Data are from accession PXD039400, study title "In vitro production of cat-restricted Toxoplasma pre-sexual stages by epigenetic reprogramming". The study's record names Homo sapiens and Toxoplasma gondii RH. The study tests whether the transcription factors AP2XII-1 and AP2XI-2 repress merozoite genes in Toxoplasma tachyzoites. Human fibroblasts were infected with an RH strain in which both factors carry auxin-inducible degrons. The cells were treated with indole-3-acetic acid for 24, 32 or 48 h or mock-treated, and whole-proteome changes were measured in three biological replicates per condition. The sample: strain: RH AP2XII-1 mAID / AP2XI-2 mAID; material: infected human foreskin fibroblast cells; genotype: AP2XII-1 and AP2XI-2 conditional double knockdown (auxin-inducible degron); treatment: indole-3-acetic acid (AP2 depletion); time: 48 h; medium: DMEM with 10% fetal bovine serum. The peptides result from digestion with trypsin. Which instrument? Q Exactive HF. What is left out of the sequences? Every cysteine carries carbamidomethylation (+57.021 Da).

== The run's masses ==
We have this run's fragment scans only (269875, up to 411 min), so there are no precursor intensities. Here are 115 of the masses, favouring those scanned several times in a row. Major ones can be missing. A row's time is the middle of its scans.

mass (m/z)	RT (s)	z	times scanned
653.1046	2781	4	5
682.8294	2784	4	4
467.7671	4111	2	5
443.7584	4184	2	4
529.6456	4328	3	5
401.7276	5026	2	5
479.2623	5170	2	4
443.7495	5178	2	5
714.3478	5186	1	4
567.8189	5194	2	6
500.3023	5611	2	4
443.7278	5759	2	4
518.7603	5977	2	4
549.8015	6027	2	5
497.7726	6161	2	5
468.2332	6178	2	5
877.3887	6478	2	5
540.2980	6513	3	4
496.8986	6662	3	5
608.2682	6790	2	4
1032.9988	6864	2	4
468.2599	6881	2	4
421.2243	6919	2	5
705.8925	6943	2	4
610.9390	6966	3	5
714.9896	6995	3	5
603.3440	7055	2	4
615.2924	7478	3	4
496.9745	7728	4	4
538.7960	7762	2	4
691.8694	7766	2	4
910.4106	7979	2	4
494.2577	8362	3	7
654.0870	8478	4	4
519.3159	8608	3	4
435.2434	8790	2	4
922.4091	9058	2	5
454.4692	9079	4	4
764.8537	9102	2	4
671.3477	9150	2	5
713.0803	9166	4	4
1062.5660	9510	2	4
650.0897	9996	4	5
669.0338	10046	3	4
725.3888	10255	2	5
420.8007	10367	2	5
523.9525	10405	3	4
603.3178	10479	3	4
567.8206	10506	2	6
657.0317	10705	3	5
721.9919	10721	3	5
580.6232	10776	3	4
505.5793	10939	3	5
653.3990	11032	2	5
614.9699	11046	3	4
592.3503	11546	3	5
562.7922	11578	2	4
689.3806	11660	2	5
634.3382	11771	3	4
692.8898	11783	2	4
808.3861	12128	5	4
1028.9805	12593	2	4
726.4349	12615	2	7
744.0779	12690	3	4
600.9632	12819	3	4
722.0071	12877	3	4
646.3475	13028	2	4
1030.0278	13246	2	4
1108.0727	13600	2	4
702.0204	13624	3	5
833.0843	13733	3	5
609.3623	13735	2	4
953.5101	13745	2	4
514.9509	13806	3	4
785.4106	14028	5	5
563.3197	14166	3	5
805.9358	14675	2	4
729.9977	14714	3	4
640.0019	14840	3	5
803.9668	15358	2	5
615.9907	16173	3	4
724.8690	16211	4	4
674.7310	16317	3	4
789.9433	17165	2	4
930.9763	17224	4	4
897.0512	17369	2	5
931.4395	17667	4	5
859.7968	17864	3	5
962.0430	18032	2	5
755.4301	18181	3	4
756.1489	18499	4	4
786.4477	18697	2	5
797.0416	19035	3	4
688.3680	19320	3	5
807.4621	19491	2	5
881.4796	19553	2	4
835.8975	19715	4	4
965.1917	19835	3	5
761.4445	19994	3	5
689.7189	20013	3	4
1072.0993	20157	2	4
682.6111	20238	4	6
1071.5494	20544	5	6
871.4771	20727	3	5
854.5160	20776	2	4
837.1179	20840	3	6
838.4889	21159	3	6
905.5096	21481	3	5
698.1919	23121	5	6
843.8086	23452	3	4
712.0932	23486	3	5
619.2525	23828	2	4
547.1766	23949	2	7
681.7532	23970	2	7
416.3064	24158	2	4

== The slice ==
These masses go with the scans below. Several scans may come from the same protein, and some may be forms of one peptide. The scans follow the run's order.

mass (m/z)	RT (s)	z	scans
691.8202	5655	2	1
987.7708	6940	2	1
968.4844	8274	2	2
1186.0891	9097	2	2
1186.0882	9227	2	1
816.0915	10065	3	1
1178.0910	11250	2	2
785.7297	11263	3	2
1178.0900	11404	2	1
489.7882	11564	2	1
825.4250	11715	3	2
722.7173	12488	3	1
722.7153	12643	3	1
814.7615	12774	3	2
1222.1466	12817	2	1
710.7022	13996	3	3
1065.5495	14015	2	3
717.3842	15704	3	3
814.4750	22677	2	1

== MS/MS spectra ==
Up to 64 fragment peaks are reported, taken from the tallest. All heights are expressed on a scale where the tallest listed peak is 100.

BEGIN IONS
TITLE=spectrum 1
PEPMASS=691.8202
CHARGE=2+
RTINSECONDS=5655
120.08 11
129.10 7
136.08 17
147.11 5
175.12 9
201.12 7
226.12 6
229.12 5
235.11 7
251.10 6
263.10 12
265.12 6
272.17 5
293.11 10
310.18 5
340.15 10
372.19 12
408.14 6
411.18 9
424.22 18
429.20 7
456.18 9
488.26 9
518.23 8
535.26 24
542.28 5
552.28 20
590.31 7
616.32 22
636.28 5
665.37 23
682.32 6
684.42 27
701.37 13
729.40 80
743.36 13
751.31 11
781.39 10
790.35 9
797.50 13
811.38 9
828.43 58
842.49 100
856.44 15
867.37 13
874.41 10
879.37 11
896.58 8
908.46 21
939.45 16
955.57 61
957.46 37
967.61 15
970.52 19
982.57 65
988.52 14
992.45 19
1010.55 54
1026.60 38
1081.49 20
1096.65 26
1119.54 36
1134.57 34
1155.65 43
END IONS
What it could be:
* FDYEYIQNYK (confidence 0.99)
Source protein: Microtubule-associated protein RP/EB family member 3, putative (BN1205_068550, B9PMZ7, Toxoplasma gondii)
What each peak is: {"828.43": "y6+", "957.46": "y7+", "535.26": "y4-NH3+", "665.37": "y5+", "552.28": "y4+", "424.22": "y3+", "136.08": "imm. Y", "939.45": "y7-H2O+", "263.10": "b2+", "120.08": "imm. F", "456.18": "internal YEY", "235.11": "a2+", "129.10": "y1-H2O+", "408.14": "internal DYE", "147.11": "y1+", "310.18": "y2+"}
Likely also present: EFLLQDSDMQR, charge 2, m/z 691.32; its peaks: y1+ 175.12, y5+ 636.28, y6+ 751.31, y7+ 879.37, y8+ 992.45

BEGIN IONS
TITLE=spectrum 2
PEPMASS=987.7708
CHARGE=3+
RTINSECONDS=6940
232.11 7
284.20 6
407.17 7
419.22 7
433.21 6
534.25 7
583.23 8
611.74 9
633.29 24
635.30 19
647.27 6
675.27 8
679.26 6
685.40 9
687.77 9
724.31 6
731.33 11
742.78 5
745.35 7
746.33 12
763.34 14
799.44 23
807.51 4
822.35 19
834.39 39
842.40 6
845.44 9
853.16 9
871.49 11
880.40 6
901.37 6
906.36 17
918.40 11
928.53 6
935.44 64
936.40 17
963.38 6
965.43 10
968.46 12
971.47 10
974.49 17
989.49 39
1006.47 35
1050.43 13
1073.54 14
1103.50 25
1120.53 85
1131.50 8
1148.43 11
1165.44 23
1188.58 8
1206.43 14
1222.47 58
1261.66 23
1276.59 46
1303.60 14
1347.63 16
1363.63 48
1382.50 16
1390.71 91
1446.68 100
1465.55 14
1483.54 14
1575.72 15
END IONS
What it could be: unidentified
Part of the spectrum fits: CVFMHFNNDGCTLSGVNATAQTDANSK, charge 3, m/z 987.09; its peaks: y4+ 419.22, y5+ 534.25, y6+ 635.30, b5+ 675.27, b6+ 822.35, y9+ 935.44, b8+ 1050.43, y11+ 1120.53, b10+ 1222.47, b11+ 1382.50

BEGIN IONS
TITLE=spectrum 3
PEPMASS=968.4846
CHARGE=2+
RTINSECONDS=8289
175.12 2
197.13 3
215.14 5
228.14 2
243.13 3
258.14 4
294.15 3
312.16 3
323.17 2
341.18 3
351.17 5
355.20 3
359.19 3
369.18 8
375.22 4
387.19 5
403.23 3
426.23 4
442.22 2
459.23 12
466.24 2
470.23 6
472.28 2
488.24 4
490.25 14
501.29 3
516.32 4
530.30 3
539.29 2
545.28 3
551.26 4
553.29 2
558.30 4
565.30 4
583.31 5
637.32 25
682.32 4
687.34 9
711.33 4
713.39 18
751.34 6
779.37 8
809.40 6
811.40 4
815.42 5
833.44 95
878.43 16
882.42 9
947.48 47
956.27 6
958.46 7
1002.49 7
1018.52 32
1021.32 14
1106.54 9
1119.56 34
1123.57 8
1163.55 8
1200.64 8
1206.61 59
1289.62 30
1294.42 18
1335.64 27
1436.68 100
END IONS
What it could be:
* EISGLTESTANPVFDVEK (confidence 0.99)
Source protein: (3R)-hydroxymyristoyl ACP dehydrase, putative (BN1205_058970, A0A0F7UUN0, Toxoplasma gondii)
What each peak is: {"1436.68": "y13+", "833.44": "y7+", "1206.61": "y11+", "947.48": "y8+", "1119.56": "y10+", "1018.52": "y9+", "1335.64": "y12+", "637.32": "y5+", "490.25": "y4+", "459.23": "internal PVFD", "687.34": "internal PVFDVE", "369.18": "b4-H2O+", "583.31": "b6-H2O+", "215.14": "a2+", "815.42": "y7-H2O+", "387.19": "b4+", "558.30": "internal PVFDV", "375.22": "y3+", "258.14": "y2-H2O+", "312.16": "b3-H2O+", "197.13": "internal PV", "243.13": "b2+", "359.19": "a4+"}

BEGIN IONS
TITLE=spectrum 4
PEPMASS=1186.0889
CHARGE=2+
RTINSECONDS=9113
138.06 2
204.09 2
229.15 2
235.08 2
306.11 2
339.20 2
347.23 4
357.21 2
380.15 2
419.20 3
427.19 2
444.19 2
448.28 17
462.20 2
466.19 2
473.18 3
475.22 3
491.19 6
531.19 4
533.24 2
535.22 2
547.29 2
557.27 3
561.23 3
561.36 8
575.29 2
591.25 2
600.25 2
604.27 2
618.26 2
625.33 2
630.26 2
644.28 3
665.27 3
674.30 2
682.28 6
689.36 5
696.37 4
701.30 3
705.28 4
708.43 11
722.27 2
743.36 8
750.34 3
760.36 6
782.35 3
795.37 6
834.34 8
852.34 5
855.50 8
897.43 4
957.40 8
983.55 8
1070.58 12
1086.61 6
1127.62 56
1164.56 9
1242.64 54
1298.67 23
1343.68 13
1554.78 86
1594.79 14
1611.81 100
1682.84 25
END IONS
What it could be:
* GVISM(ox)ANAGPNTN(deam)GSQFFITTVK (confidence 0.99)
Source protein: Peptidyl-prolyl cis-trans isomerase (BN1205_051860, B9PYI6, Toxoplasma gondii)
What each peak is: {"1611.81": "y15+", "1554.78": "y14+", "1127.62": "y10+", "1242.64": "y11+", "1682.84": "y16+", "448.28": "y4+", "1594.79": "y15-NH3+", "1343.68": "y12+", "1070.58": "y9+", "708.43": "y6+", "983.55": "y8+", "855.50": "y7+", "561.36": "y5+", "760.36": "b8+", "347.23": "y3+", "557.27": "b6-H2O+", "419.20": "internal ISM(ox)A", "547.29": "a6+", "625.33": "b7-CH4SO+", "575.29": "b6+", "306.11": "internal SM(ox)A", "229.15": "y2-NH3+", "357.21": "b4+", "235.08": "internal SM(ox)", "339.20": "b4-H2O+"}

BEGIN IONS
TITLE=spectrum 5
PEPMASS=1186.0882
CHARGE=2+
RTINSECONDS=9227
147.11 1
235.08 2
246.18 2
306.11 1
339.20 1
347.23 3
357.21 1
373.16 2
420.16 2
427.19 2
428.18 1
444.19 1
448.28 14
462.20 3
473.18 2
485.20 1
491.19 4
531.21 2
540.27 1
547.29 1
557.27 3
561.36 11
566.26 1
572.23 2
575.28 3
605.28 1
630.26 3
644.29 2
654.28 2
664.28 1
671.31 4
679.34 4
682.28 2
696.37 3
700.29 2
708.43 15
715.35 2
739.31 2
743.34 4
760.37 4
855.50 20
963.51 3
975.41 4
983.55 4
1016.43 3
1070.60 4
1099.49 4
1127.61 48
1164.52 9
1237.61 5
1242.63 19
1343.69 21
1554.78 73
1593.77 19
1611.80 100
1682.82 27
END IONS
The same precursor as scan 4, but 2 min later. Recurring here: that scan's y8+, y9+, y10+, y11+, y12+, y14+, y15+ and y16+.
What it could be:
* GVISM(ox)ANAGPNTN(deam)GSQFFITTVK (confidence 0.99)
Source protein: Peptidyl-prolyl cis-trans isomerase (BN1205_051860, B9PYI6, Toxoplasma gondii)
What each peak is: {"1611.80": "y15+", "1554.78": "y14+", "1127.61": "y10+", "1682.82": "y16+", "1343.69": "y12+", "855.50": "y7+", "1593.77": "y15-H2O+", "1242.63": "y11+", "708.43": "y6+", "448.28": "y4+", "561.36": "y5+", "1070.60": "y9+", "671.31": "b7-H2O+", "983.55": "y8+", "743.34": "b8-NH3+", "760.37": "b8+", "696.37": "b8-CH4SO+", "347.23": "y3+", "575.28": "b6+", "557.27": "b6-H2O+", "235.08": "internal SM(ox)", "420.16": "internal SM(ox)AN", "246.18": "y2+", "357.21": "b4+", "485.20": "internal PNTN(deam)G", "306.11": "internal SM(ox)A", "428.18": "internal PNTN(deam)", "339.20": "b4-H2O+", "547.29": "a6+", "147.11": "y1+"}

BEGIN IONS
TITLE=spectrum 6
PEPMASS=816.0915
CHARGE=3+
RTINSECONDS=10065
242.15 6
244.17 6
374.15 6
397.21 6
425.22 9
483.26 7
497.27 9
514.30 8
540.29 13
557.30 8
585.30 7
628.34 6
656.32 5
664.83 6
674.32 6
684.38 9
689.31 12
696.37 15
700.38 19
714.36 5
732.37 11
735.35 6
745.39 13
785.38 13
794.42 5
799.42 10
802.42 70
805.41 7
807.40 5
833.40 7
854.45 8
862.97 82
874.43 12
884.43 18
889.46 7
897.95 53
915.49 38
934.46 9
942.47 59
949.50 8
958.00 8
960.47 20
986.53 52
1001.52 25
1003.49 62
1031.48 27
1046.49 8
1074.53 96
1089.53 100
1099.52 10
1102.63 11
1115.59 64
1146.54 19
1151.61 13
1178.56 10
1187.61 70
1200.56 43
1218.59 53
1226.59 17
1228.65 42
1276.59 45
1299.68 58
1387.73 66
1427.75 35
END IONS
What it could be:
* ITTESW(kyn)PTVQAIEALGGSGGRPSK (confidence 0.40)
Source protein: Peptidyl-prolyl cis-trans isomerase (BN1205_051860, B9PYI6, Toxoplasma gondii), if the peptide is right
What each peak is: {"862.97": "y18++", "802.42": "y9+", "1115.59": "y12+", "1299.68": "y14+", "1218.59": "b11+", "986.53": "y11+", "1200.56": "b11-H2O+", "1228.65": "y13+", "915.49": "y10+", "1427.75": "y15+", "1001.52": "y20++", "785.38": "y9-NH3+", "745.39": "y8+", "958.00": "y19++", "949.50": "y19-NH3++", "854.45": "y18-NH3++", "242.15": "internal ALG"}

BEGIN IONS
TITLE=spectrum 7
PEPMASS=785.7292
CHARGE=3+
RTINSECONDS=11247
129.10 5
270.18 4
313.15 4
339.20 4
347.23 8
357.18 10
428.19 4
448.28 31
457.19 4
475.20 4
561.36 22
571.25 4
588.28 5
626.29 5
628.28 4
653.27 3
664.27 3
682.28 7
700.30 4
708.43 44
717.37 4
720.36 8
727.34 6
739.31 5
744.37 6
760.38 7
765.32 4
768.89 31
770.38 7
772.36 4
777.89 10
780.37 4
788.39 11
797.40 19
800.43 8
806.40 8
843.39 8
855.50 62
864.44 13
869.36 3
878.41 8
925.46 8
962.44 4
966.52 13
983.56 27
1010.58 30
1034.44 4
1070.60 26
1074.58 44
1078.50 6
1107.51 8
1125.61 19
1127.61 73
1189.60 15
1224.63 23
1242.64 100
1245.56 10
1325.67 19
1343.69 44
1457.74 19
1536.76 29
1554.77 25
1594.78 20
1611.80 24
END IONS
Relative to scan 5, the neutral mass is about 16.00 Da lighter. Recurring here: that scan's y7+, y8+, y9+, y10+, y11+, y12+, y14+ and y15+. Moved by the same mass: that scan's b8+ to 744.37.
What it could be:
* GVISMANAGPNTN(deam)GSQFFITTVK (confidence 0.98)
Source protein: Peptidyl-prolyl cis-trans isomerase (BN1205_051860, B9PYI6, Toxoplasma gondii)
What each peak is: {"1242.64": "y11+", "1127.61": "y10+", "855.50": "y7+", "708.43": "y6+", "1343.69": "y12+", "448.28": "y4+", "768.89": "y14-H2O++", "1536.76": "y14-H2O+", "983.56": "y8+", "1070.60": "y9+", "1554.77": "y14+", "1611.80": "y15+", "1224.63": "y11-H2O+", "561.36": "y5+", "1594.78": "y15-NH3+", "797.40": "y15-H2O++", "1325.67": "y12-H2O+", "1457.74": "y13+", "777.89": "y14++", "347.23": "y3+", "925.46": "y18-H2O++", "806.40": "y15++", "720.36": "y13-H2O++", "727.34": "b8-NH3+", "744.37": "b8+", "129.10": "a2+", "270.18": "b3+", "339.20": "b4-H2O+", "313.15": "internal PNT"}

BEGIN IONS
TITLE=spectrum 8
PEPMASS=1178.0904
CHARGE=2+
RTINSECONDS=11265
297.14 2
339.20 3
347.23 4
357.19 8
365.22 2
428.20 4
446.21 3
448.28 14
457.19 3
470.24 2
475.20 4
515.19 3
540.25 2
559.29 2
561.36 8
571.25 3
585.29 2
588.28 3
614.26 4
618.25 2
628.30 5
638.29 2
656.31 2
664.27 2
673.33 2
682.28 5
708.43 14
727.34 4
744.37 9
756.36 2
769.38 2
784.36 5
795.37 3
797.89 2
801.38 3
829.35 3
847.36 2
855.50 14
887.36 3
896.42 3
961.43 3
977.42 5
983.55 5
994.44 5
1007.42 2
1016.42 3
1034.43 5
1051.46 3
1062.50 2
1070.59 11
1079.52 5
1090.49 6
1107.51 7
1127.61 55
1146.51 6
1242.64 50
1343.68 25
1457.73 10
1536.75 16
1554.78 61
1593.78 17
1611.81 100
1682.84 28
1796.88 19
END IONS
The same neutral mass as scan 7, at another charge and at about the same time. Shared peaks include scan 7's y8+, y9+, y10+, y11+, y12+, y13+, y14+ and y15+.
What it could be:
* GVISMANAGPNTN(deam)GSQFFITTVK (confidence 0.99)
Source protein: Peptidyl-prolyl cis-trans isomerase (BN1205_051860, B9PYI6, Toxoplasma gondii)
What each peak is: {"1611.81": "y15+", "1554.78": "y14+", "1127.61": "y10+", "1242.64": "y11+", "1682.84": "y16+", "1343.68": "y12+", "1796.88": "y17+", "1593.78": "y15-H2O+", "1536.75": "y14-H2O+", "448.28": "y4+", "855.50": "y7+", "708.43": "y6+", "1070.59": "y9+", "1457.73": "y13+", "744.37": "b8+", "561.36": "y5+", "983.55": "y8+", "784.36": "b9-NH3+", "347.23": "y3+", "727.34": "b8-NH3+", "339.20": "b4-H2O+", "801.38": "b9+", "470.24": "b5-H2O+", "656.31": "b7-NH3+", "673.33": "b7+", "559.29": "b6+", "769.38": "y14-NH3++", "797.89": "y15-NH3++"}

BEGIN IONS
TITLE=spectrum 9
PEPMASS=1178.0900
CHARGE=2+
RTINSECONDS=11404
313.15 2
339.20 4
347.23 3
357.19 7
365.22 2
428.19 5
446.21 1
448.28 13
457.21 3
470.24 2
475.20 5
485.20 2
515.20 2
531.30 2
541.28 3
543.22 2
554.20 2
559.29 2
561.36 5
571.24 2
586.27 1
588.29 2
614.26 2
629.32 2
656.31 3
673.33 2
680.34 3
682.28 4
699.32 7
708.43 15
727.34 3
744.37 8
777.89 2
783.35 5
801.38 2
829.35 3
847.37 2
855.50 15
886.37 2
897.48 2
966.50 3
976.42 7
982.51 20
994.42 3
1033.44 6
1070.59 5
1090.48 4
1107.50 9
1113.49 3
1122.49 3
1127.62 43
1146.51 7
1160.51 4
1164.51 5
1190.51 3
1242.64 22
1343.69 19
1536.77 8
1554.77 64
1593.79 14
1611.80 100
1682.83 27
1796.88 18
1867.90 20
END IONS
The same neutral mass as scan 7, in a different charge state, but 3 min later. Recurring here: that scan's y7+, y9+, y10+, y11+, y12+, y14+, y14++ and y15+.
What it could be:
* GVISMANAGPNTN(deam)GSQFFITTVK (confidence 0.99)
Source protein: Peptidyl-prolyl cis-trans isomerase (BN1205_051860, B9PYI6, Toxoplasma gondii)
What each peak is: {"1611.80": "y15+", "1554.77": "y14+", "1127.62": "y10+", "1682.83": "y16+", "1242.64": "y11+", "1867.90": "y18+", "1343.69": "y12+", "1796.88": "y17+", "708.43": "y6+", "855.50": "y7+", "1593.79": "y15-H2O+", "448.28": "y4+", "1536.77": "y14-H2O+", "744.37": "b8+", "561.36": "y5+", "1070.59": "y9+", "339.20": "b4-H2O+", "727.34": "b8-NH3+", "347.23": "y3+", "656.31": "b7-NH3+", "541.28": "b6-H2O+", "801.38": "b9+", "777.89": "y14++", "485.20": "internal PNTN(deam)G", "531.30": "a6+", "470.24": "b5-H2O+", "313.15": "internal PNT", "673.33": "b7+", "559.29": "b6+"}

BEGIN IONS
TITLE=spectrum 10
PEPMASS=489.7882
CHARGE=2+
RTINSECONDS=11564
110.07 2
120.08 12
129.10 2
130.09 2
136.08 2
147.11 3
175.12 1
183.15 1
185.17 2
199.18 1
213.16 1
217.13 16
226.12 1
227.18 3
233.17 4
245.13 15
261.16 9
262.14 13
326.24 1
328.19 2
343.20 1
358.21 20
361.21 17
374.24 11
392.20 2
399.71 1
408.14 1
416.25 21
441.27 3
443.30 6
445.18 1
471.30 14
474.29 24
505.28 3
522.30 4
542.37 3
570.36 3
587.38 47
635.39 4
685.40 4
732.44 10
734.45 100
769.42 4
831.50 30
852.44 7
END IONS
What it could be:
* FPFLLVDK (confidence 0.99)
Source protein: (3R)-hydroxymyristoyl ACP dehydrase, putative (BN1205_058970, A0A0F7UUN0, Toxoplasma gondii)
What each peak is: {"734.45": "y6+", "587.38": "y5+", "831.50": "y7+", "474.29": "y4+", "416.25": "y7++", "358.21": "internal PFL", "361.21": "y3+", "217.13": "a2+", "245.13": "b2+", "471.30": "internal PFLL", "262.14": "y2+", "120.08": "imm. F", "374.24": "internal FLL", "261.16": "internal FL", "233.17": "internal FL-CO", "147.11": "y1+", "570.36": "internal PFLLV", "441.27": "internal LLVD", "505.28": "b4+", "227.18": "internal LL", "185.17": "internal LV-CO", "392.20": "b3+", "129.10": "y1-H2O+", "130.09": "y1-NH3+", "328.19": "internal LVD", "326.24": "internal LLV", "199.18": "internal LL-CO", "213.16": "internal LV", "343.20": "y3-H2O+"}

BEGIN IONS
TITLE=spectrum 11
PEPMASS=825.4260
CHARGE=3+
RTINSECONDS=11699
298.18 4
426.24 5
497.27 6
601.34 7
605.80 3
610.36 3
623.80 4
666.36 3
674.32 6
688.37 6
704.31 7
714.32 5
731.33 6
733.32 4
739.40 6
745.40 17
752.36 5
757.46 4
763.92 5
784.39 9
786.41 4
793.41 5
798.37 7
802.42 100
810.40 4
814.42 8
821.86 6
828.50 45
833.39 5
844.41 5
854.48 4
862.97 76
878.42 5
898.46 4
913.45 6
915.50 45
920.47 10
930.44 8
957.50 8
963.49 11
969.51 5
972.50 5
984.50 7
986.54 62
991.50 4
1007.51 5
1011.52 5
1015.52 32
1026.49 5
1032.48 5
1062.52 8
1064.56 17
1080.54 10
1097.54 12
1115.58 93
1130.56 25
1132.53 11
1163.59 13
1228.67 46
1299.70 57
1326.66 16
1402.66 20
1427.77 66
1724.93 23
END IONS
What it could be:
* ITTESW(diox)PTVQAIEALGGSGGRPSK (confidence 0.90)
Source protein: Peptidyl-prolyl cis-trans isomerase (BN1205_051860, B9PYI6, Toxoplasma gondii)
What each peak is: {"802.42": "y9+", "1115.58": "y12+", "862.97": "y18++", "1427.77": "y15+", "986.54": "y11+", "1299.70": "y14+", "1228.67": "y13+", "915.50": "y10+", "1015.52": "y20++", "1130.56": "y22++", "1724.93": "y18+", "745.40": "y8+", "963.49": "y19-NH3++", "601.34": "y6+", "497.27": "internal PTVQA", "688.37": "y7+", "763.92": "y16++", "426.24": "internal PTVQ", "969.51": "y11-NH3+", "298.18": "b3-H2O+", "610.36": "internal PTVQAI"}

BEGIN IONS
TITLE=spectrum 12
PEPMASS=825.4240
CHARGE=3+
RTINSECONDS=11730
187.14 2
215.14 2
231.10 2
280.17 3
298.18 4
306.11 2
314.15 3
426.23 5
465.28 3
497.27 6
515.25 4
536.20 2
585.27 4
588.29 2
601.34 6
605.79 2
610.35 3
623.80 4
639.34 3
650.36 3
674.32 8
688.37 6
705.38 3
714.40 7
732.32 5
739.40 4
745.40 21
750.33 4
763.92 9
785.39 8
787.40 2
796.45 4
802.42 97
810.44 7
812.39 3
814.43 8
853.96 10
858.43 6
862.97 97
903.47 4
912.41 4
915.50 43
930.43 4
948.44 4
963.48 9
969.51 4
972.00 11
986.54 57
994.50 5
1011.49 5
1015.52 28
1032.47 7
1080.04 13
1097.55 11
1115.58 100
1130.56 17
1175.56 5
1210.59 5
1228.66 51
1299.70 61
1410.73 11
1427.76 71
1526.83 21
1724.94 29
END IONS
The same precursor as scan 11. Recurring here: that scan's y13+, y14+, y15+, y16++, y18+, y18++, y20++ and y22++.
What it could be:
* ITTESW(diox)PTVQAIEALGGSGGRPSK (confidence 0.90)
Source protein: Peptidyl-prolyl cis-trans isomerase (BN1205_051860, B9PYI6, Toxoplasma gondii)
What each peak is: {"1115.58": "y12+", "862.97": "y18++", "802.42": "y9+", "1427.76": "y15+", "1299.70": "y14+", "986.54": "y11+", "1228.66": "y13+", "915.50": "y10+", "1724.94": "y18+", "1015.52": "y20++", "745.40": "y8+", "1526.83": "y16+", "1130.56": "y22++", "1080.04": "y21++", "1410.73": "y15-NH3+", "972.00": "y19++", "853.96": "y18-H2O++", "963.48": "y19-NH3++", "763.92": "y16++", "785.39": "y9-NH3+", "688.37": "y7+", "601.34": "y6+", "497.27": "internal PTVQA", "732.32": "b6-H2O+", "1175.56": "b10+", "426.23": "internal PTVQ", "969.51": "y11-NH3+", "930.43": "b8-H2O+", "948.44": "b8+", "750.33": "b6+", "298.18": "b3-H2O+", "705.38": "y15-H2O++", "610.35": "internal PTVQAI", "650.36": "y14++", "231.10": "internal TE", "187.14": "a2+", "215.14": "b2+", "536.20": "internal TESW(diox)", "306.11": "internal SW(diox)"}

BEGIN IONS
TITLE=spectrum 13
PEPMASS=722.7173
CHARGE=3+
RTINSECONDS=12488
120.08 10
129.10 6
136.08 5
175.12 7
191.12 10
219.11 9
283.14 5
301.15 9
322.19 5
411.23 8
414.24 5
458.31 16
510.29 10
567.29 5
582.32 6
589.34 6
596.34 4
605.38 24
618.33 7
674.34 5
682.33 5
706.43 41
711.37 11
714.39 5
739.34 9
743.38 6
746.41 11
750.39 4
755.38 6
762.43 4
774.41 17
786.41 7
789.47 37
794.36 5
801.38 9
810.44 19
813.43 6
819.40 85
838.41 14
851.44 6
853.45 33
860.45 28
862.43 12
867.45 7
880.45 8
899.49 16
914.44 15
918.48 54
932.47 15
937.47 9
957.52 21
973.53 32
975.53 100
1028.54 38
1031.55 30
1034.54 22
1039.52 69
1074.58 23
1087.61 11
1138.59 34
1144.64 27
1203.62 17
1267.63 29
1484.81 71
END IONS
What it could be:
* AFVDGKPAIEVGEM(ox)TFALVR (confidence 0.99)
Source protein: (3R)-hydroxymyristoyl ACP dehydrase, putative (BN1205_058970, A0A0F7UUN0, Toxoplasma gondii)
What each peak is: {"975.53": "y9-CH4SO+", "1484.81": "y14-CH4SO+", "1039.52": "y9+", "706.43": "y6+", "1028.54": "b10+", "789.47": "y7-CH4SO+", "1138.59": "y10+", "853.45": "y7+", "1267.63": "y11+", "605.38": "y5+", "899.49": "b9+", "458.31": "y4+", "191.12": "a2+", "120.08": "imm. F", "510.29": "internal PAIEV", "219.11": "b2+", "301.15": "b6-NH3++", "411.23": "internal PAIE", "175.12": "y1+", "786.41": "b8+", "618.33": "b6+"}

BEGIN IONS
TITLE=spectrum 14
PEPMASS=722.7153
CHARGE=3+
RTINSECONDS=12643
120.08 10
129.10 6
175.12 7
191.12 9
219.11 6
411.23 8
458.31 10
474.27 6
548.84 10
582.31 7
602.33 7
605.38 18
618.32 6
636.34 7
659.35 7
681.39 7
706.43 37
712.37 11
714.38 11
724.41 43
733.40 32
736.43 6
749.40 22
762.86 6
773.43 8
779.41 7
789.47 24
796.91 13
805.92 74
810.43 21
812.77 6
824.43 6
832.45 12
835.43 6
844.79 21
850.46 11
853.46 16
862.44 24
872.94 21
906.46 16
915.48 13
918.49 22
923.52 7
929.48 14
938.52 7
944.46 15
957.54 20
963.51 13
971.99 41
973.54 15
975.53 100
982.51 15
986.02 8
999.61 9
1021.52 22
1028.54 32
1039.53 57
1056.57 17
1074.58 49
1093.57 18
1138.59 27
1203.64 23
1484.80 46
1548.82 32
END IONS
The same precursor as scan 13, but 3 min later. Recurring here: scan 13's b10+, y1+, y4+, y5+, y6+, y7+, y9+ and y10+.
What it could be:
* AFVDGKPAIEVGEM(ox)TFALVR (confidence 0.99)
Source protein: (3R)-hydroxymyristoyl ACP dehydrase, putative (BN1205_058970, A0A0F7UUN0, Toxoplasma gondii)
What each peak is: {"975.53": "y9-CH4SO+", "1039.53": "y9+", "706.43": "y6+", "1548.82": "y14+", "1028.54": "b10+", "1138.59": "y10+", "1203.64": "y11-CH4SO+", "1021.52": "y9-H2O+", "605.38": "y5+", "853.46": "y7+", "982.51": "y8+", "458.31": "y4+", "120.08": "imm. F", "191.12": "a2+", "411.23": "internal PAIE", "175.12": "y1+", "618.32": "b6+", "219.11": "b2+", "835.43": "y7-H2O+"}

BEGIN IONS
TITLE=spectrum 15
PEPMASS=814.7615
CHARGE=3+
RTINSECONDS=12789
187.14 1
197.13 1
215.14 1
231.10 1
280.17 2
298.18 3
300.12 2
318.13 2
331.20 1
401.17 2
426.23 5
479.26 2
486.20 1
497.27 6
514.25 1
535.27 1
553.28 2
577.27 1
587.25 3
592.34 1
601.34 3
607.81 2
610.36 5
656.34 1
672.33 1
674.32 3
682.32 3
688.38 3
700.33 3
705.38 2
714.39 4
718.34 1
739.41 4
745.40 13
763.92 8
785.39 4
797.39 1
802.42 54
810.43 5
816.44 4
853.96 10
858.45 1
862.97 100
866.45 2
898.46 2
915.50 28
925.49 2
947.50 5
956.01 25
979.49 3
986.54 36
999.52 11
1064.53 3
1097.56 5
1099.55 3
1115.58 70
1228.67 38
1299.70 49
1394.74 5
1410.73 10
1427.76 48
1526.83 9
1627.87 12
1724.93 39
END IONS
Against scan 12, the neutral mass is about 31.99 Da lighter. The peaks in common include that scan's y12+, y13+, y14+, y15+, y16+, y16++, y18+ and y18++. Shifted by that mass, divided by the ion's charge: scan 12's b6+ to 718.34, y19++ to 956.01, y20++ to 999.52.
What it could be:
* ITTESWPTVQAIEALGGSGGRPSK (confidence 0.99)
Source protein: Peptidyl-prolyl cis-trans isomerase (BN1205_051860, B9PYI6, Toxoplasma gondii)
What each peak is: {"862.97": "y18++", "1115.58": "y12+", "802.42": "y9+", "1299.70": "y14+", "1427.76": "y15+", "1724.93": "y18+", "1228.67": "y13+", "986.54": "y11+", "915.50": "y10+", "956.01": "y19++", "745.40": "y8+", "1627.87": "y17+", "999.52": "y20++", "1410.73": "y15-NH3+", "853.96": "y18-H2O++", "1526.83": "y16+", "763.92": "y16++", "497.27": "internal PTVQA", "1097.56": "y12-H2O+", "610.36": "internal PTVQAI", "426.23": "internal PTVQ", "947.50": "y19-NH3++", "785.39": "y9-NH3+", "714.39": "y15++", "688.38": "y7+", "601.34": "y6+", "700.33": "b6-H2O+", "298.18": "b3-H2O+", "705.38": "y15-H2O++", "318.13": "internal TES", "300.12": "internal TES-H2O", "187.14": "a2+", "215.14": "b2+", "231.10": "internal TE", "197.13": "b2-H2O+", "331.20": "y3+", "514.25": "b5-H2O+", "718.34": "b6+"}

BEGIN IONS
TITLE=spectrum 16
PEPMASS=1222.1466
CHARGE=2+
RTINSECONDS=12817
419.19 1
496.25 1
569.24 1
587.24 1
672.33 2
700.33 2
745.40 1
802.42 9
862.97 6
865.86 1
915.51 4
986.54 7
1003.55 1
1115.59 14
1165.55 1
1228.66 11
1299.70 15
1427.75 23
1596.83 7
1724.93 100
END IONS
What it could be:
* ITTESWPTVQAIEALGGSGGRPSK with an M+1 precursor (confidence 0.90)
Source protein: Peptidyl-prolyl cis-trans isomerase (BN1205_051860, B9PYI6, Toxoplasma gondii)
What each peak is: {"1724.93": "y18+", "1427.75": "y15+", "1299.70": "y14+", "1115.59": "y12+", "1228.66": "y13+", "802.42": "y9+", "986.54": "y11+", "862.97": "y18++", "915.51": "y10+", "700.33": "b6-H2O+", "745.40": "y8+"}

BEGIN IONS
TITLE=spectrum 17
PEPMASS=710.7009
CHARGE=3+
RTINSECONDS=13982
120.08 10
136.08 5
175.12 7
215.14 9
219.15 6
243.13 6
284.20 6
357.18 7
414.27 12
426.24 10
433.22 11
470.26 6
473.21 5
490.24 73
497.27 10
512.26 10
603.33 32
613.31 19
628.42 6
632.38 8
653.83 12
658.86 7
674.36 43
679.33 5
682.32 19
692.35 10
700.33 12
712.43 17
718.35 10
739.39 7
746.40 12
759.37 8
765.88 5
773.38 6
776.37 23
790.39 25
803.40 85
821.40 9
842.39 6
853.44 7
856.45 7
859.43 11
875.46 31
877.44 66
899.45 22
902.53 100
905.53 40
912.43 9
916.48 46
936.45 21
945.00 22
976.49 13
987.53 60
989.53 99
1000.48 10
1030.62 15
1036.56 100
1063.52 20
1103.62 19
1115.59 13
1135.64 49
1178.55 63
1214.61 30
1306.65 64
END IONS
Compared with scan 15, the neutral mass is about 312.18 Da lighter. The peaks in common include that scan's b2+ and b6+. Shifted by that mass: scan 15's y8+ to 433.22 (y5+ here), y9+ to 490.24 (y6+ here), y10+ to 603.33 (y7+ here), y11+ to 674.36 (y8+ here), y12+ to 803.40 (y9+ here).
What it could be:
* ITTESWPTVQAIEALGGSGGR (confidence 0.99)
Source protein: Peptidyl-prolyl cis-trans isomerase (BN1205_051860, B9PYI6, Toxoplasma gondii)
What each peak is: {"803.40": "y9+", "490.24": "y6+", "987.53": "y11+", "916.48": "y10+", "674.36": "y8+", "603.33": "y7+", "1214.61": "b11+", "899.45": "y10-NH3+", "1115.59": "y12+", "700.33": "b6-H2O+", "433.22": "y5+", "1000.48": "y20-NH3++", "426.24": "internal PTVQ", "718.35": "b6+", "215.14": "b2+", "175.12": "y1+", "473.21": "y6-NH3+"}

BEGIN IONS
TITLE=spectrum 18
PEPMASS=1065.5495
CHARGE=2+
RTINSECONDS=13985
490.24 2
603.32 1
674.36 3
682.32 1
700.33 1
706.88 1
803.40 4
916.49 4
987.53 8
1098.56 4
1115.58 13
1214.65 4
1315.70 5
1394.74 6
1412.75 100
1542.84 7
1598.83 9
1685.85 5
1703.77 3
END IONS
The same neutral mass as scan 17, at another charge and at about the same time. Recurring here: that scan's y6+, y7+, y8+, y9+, y10+, y11+ and y12+.
What it could be:
* ITTESWPTVQAIEALGGSGGR (confidence 0.99)
Source protein: Peptidyl-prolyl cis-trans isomerase (BN1205_051860, B9PYI6, Toxoplasma gondii)
What each peak is: {"1412.75": "y15+", "1115.58": "y12+", "1598.83": "y16+", "987.53": "y11+", "1394.74": "y15-H2O+", "1315.70": "y14+", "1685.85": "y17+", "916.49": "y10+", "803.40": "y9+", "1214.65": "y13+", "1098.56": "y12-NH3+", "674.36": "y8+", "490.24": "y6+", "706.88": "y15++", "700.33": "b6-H2O+", "603.32": "y7+"}

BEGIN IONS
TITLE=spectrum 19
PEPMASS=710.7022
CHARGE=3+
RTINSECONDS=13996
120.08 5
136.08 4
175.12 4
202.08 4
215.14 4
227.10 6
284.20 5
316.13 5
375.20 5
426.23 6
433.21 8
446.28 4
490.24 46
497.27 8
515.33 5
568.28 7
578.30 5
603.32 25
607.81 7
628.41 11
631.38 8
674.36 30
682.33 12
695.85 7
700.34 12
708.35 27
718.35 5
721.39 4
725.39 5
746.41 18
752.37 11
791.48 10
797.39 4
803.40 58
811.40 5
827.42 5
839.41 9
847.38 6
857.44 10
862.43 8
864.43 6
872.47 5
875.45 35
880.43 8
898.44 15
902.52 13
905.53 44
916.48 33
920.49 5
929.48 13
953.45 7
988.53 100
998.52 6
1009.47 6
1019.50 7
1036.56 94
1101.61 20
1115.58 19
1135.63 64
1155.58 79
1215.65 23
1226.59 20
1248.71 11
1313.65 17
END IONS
Same neutral mass as scan 18, at another charge and at about the same time. Shared peaks include that scan's y6+, y7+, y8+, y9+, y10+ and y12+.
What it could be:
* ITTESWPTVQAIEALGGSGGR (confidence 0.99)
Source protein: Peptidyl-prolyl cis-trans isomerase (BN1205_051860, B9PYI6, Toxoplasma gondii)
What each peak is: {"803.40": "y9+", "490.24": "y6+", "916.48": "y10+", "674.36": "y8+", "603.32": "y7+", "1115.58": "y12+", "898.44": "b8-H2O+", "700.34": "b6-H2O+", "433.21": "y5+", "497.27": "internal PTVQA", "718.35": "b6+", "202.08": "internal GGS", "797.39": "b7-H2O+", "215.14": "b2+", "175.12": "y1+"}

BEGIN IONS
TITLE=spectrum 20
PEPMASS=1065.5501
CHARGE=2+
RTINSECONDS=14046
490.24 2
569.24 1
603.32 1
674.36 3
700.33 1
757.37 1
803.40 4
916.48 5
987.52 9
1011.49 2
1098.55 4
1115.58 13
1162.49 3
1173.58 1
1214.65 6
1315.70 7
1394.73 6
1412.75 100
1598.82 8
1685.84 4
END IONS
Same neutral mass as scan 19, at another charge. The peaks in common include scan 19's y6+, y7+, y8+, y9+, y10+ and y12+.
What it could be:
* ITTESWPTVQAIEALGGSGGR (confidence 0.99)
Source protein: Peptidyl-prolyl cis-trans isomerase (BN1205_051860, B9PYI6, Toxoplasma gondii)
What each peak is: {"1412.75": "y15+", "1115.58": "y12+", "987.52": "y11+", "1598.82": "y16+", "1315.70": "y14+", "1394.73": "y15-H2O+", "1214.65": "y13+", "916.48": "y10+", "803.40": "y9+", "1098.55": "y12-NH3+", "674.36": "y8+", "490.24": "y6+", "700.33": "b6-H2O+", "603.32": "y7+"}

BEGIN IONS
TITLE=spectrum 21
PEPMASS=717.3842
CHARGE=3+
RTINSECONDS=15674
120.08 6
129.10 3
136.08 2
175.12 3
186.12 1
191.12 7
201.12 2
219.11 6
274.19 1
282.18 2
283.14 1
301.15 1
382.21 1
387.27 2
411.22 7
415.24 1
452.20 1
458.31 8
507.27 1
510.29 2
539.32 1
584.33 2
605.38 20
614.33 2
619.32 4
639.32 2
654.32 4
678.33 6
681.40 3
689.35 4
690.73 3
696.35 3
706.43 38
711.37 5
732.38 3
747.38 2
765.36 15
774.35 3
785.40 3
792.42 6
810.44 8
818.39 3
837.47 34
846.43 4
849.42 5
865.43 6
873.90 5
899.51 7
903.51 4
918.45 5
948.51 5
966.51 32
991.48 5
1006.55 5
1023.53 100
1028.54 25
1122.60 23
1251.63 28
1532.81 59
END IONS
Relative to scan 14, the neutral mass is about 15.99 Da lighter. Shared peaks include scan 14's b2+, b10+, y1+, y4+, y5+ and y6+. Shifted by that mass: scan 14's y7+ to 837.47, y8+ to 966.51, y9+ to 1023.53, y10+ to 1122.60, y14+ to 1532.81.
What it could be:
* AFVDGKPAIEVGEMTFALVR (confidence 0.99)
Source protein: (3R)-hydroxymyristoyl ACP dehydrase, putative (BN1205_058970, A0A0F7UUN0, Toxoplasma gondii)
What each peak is: {"1023.53": "y9+", "1532.81": "y14+", "706.43": "y6+", "837.47": "y7+", "966.51": "y8+", "1028.54": "b10+", "1122.60": "y10+", "605.38": "y5+", "458.31": "y4+", "191.12": "a2+", "899.51": "b9+", "411.22": "internal PAIE", "120.08": "imm. F", "219.11": "b2+", "175.12": "y1+", "387.27": "y3+", "510.29": "internal PAIEV", "282.18": "internal PAI", "186.12": "internal GK", "274.19": "y2+", "301.15": "b6-NH3++"}

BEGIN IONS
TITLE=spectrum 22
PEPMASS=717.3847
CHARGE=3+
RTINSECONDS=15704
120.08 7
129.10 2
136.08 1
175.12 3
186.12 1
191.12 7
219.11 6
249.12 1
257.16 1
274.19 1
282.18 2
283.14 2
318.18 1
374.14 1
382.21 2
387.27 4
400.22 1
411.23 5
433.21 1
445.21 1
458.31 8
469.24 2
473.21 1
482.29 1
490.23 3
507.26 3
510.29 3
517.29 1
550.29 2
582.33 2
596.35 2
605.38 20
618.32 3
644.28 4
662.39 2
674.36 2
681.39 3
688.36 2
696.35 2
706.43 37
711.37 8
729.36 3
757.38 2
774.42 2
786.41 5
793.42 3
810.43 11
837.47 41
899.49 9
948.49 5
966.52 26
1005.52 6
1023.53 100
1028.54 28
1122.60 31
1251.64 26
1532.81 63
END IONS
The same precursor as scan 21. Recurring here: that scan's y4+, y5+, y6+, y7+, y8+, y9+, y10+ and y14+.
What it could be:
* AFVDGKPAIEVGEMTFALVR (confidence 0.99)
Source protein: (3R)-hydroxymyristoyl ACP dehydrase, putative (BN1205_058970, A0A0F7UUN0, Toxoplasma gondii)
What each peak is: {"1023.53": "y9+", "1532.81": "y14+", "837.47": "y7+", "706.43": "y6+", "1122.60": "y10+", "1028.54": "b10+", "1251.64": "y11+", "966.52": "y8+", "605.38": "y5+", "899.49": "b9+", "458.31": "y4+", "191.12": "a2+", "120.08": "imm. F", "219.11": "b2+", "1005.52": "y9-H2O+", "411.23": "internal PAIE", "948.49": "y8-H2O+", "786.41": "b8+", "387.27": "y3+", "175.12": "y1+", "510.29": "internal PAIEV", "618.32": "b6+", "490.23": "b5+", "674.36": "y12-NH3++", "282.18": "internal PAI", "433.21": "b4+", "274.19": "y2+", "186.12": "internal GK", "257.16": "y2-NH3+", "249.12": "internal TF", "318.18": "b3+"}

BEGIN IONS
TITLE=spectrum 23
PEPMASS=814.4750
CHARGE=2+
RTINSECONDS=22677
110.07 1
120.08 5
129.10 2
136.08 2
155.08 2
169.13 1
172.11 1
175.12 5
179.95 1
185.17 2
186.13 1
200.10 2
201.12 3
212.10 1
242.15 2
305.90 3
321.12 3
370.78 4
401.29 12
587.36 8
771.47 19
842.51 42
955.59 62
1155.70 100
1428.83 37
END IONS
What it could be:
* QASSVSLLALAADLLR (confidence 0.99)
Source protein: Uncharacterized protein (BN1205_031950, B9QGN4, Toxoplasma gondii)
What each peak is: {"1155.70": "y11+", "955.59": "y9+", "842.51": "y8+", "1428.83": "y14+", "771.47": "y7+", "401.29": "y3+", "587.36": "y5+", "175.12": "y1+", "201.12": "internal SL", "200.10": "b2+", "172.11": "a2+"}

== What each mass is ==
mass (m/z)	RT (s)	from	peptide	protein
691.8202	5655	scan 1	FDYEYIQNYK	Microtubule-associated protein RP/EB family member 3, putative (B9PMZ7)
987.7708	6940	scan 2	unknown	-
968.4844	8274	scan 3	EISGLTESTANPVFDVEK	(3R)-hydroxymyristoyl ACP dehydrase, putative (A0A0F7UUN0)
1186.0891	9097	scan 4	GVISM(ox)ANAGPNTN(deam)GSQFFITTVK	Peptidyl-prolyl cis-trans isomerase (B9PYI6)
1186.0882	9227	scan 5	GVISM(ox)ANAGPNTN(deam)GSQFFITTVK	Peptidyl-prolyl cis-trans isomerase (B9PYI6)
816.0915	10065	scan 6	ITTESW(kyn)PTVQAIEALGGSGGRPSK (only a guess)	Peptidyl-prolyl cis-trans isomerase (B9PYI6), if the peptide is right
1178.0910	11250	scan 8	GVISMANAGPNTN(deam)GSQFFITTVK	Peptidyl-prolyl cis-trans isomerase (B9PYI6)
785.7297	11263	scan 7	GVISMANAGPNTN(deam)GSQFFITTVK	Peptidyl-prolyl cis-trans isomerase (B9PYI6)
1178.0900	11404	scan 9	GVISMANAGPNTN(deam)GSQFFITTVK	Peptidyl-prolyl cis-trans isomerase (B9PYI6)
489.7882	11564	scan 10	FPFLLVDK	(3R)-hydroxymyristoyl ACP dehydrase, putative (A0A0F7UUN0)
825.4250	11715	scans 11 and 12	ITTESW(diox)PTVQAIEALGGSGGRPSK	Peptidyl-prolyl cis-trans isomerase (B9PYI6)
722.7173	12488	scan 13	AFVDGKPAIEVGEM(ox)TFALVR	(3R)-hydroxymyristoyl ACP dehydrase, putative (A0A0F7UUN0)
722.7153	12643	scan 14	AFVDGKPAIEVGEM(ox)TFALVR	(3R)-hydroxymyristoyl ACP dehydrase, putative (A0A0F7UUN0)
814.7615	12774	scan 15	ITTESWPTVQAIEALGGSGGRPSK	Peptidyl-prolyl cis-trans isomerase (B9PYI6)
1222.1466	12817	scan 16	ITTESWPTVQAIEALGGSGGRPSK with an M+1 precursor	Peptidyl-prolyl cis-trans isomerase (B9PYI6)
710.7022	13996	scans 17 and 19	ITTESWPTVQAIEALGGSGGR	Peptidyl-prolyl cis-trans isomerase (B9PYI6)
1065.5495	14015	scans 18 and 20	ITTESWPTVQAIEALGGSGGR	Peptidyl-prolyl cis-trans isomerase (B9PYI6)
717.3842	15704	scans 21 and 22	AFVDGKPAIEVGEMTFALVR	(3R)-hydroxymyristoyl ACP dehydrase, putative (A0A0F7UUN0)
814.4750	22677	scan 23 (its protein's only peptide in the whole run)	QASSVSLLALAADLLR	Uncharacterized protein (B9QGN4) (rests on one peptide)

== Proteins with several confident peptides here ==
- Scans 3, 10, 13, 14, 21 and 22: 3 peptides of (3R)-hydroxymyristoyl ACP dehydrase, putative (BN1205_058970, A0A0F7UUN0, Toxoplasma gondii). These scans cover residues 75-92, 101-108 and 212-231 of its 231 residues.
- Scans 4, 5, 7, 8, 9, 11, 12, 15, 16, 17, 18, 19 and 20: 3 peptides of Peptidyl-prolyl cis-trans isomerase (BN1205_051860, B9PYI6, Toxoplasma gondii). These scans cover residues 109-131 and 145-168 of its 179 residues. Scan 6 may belong here too.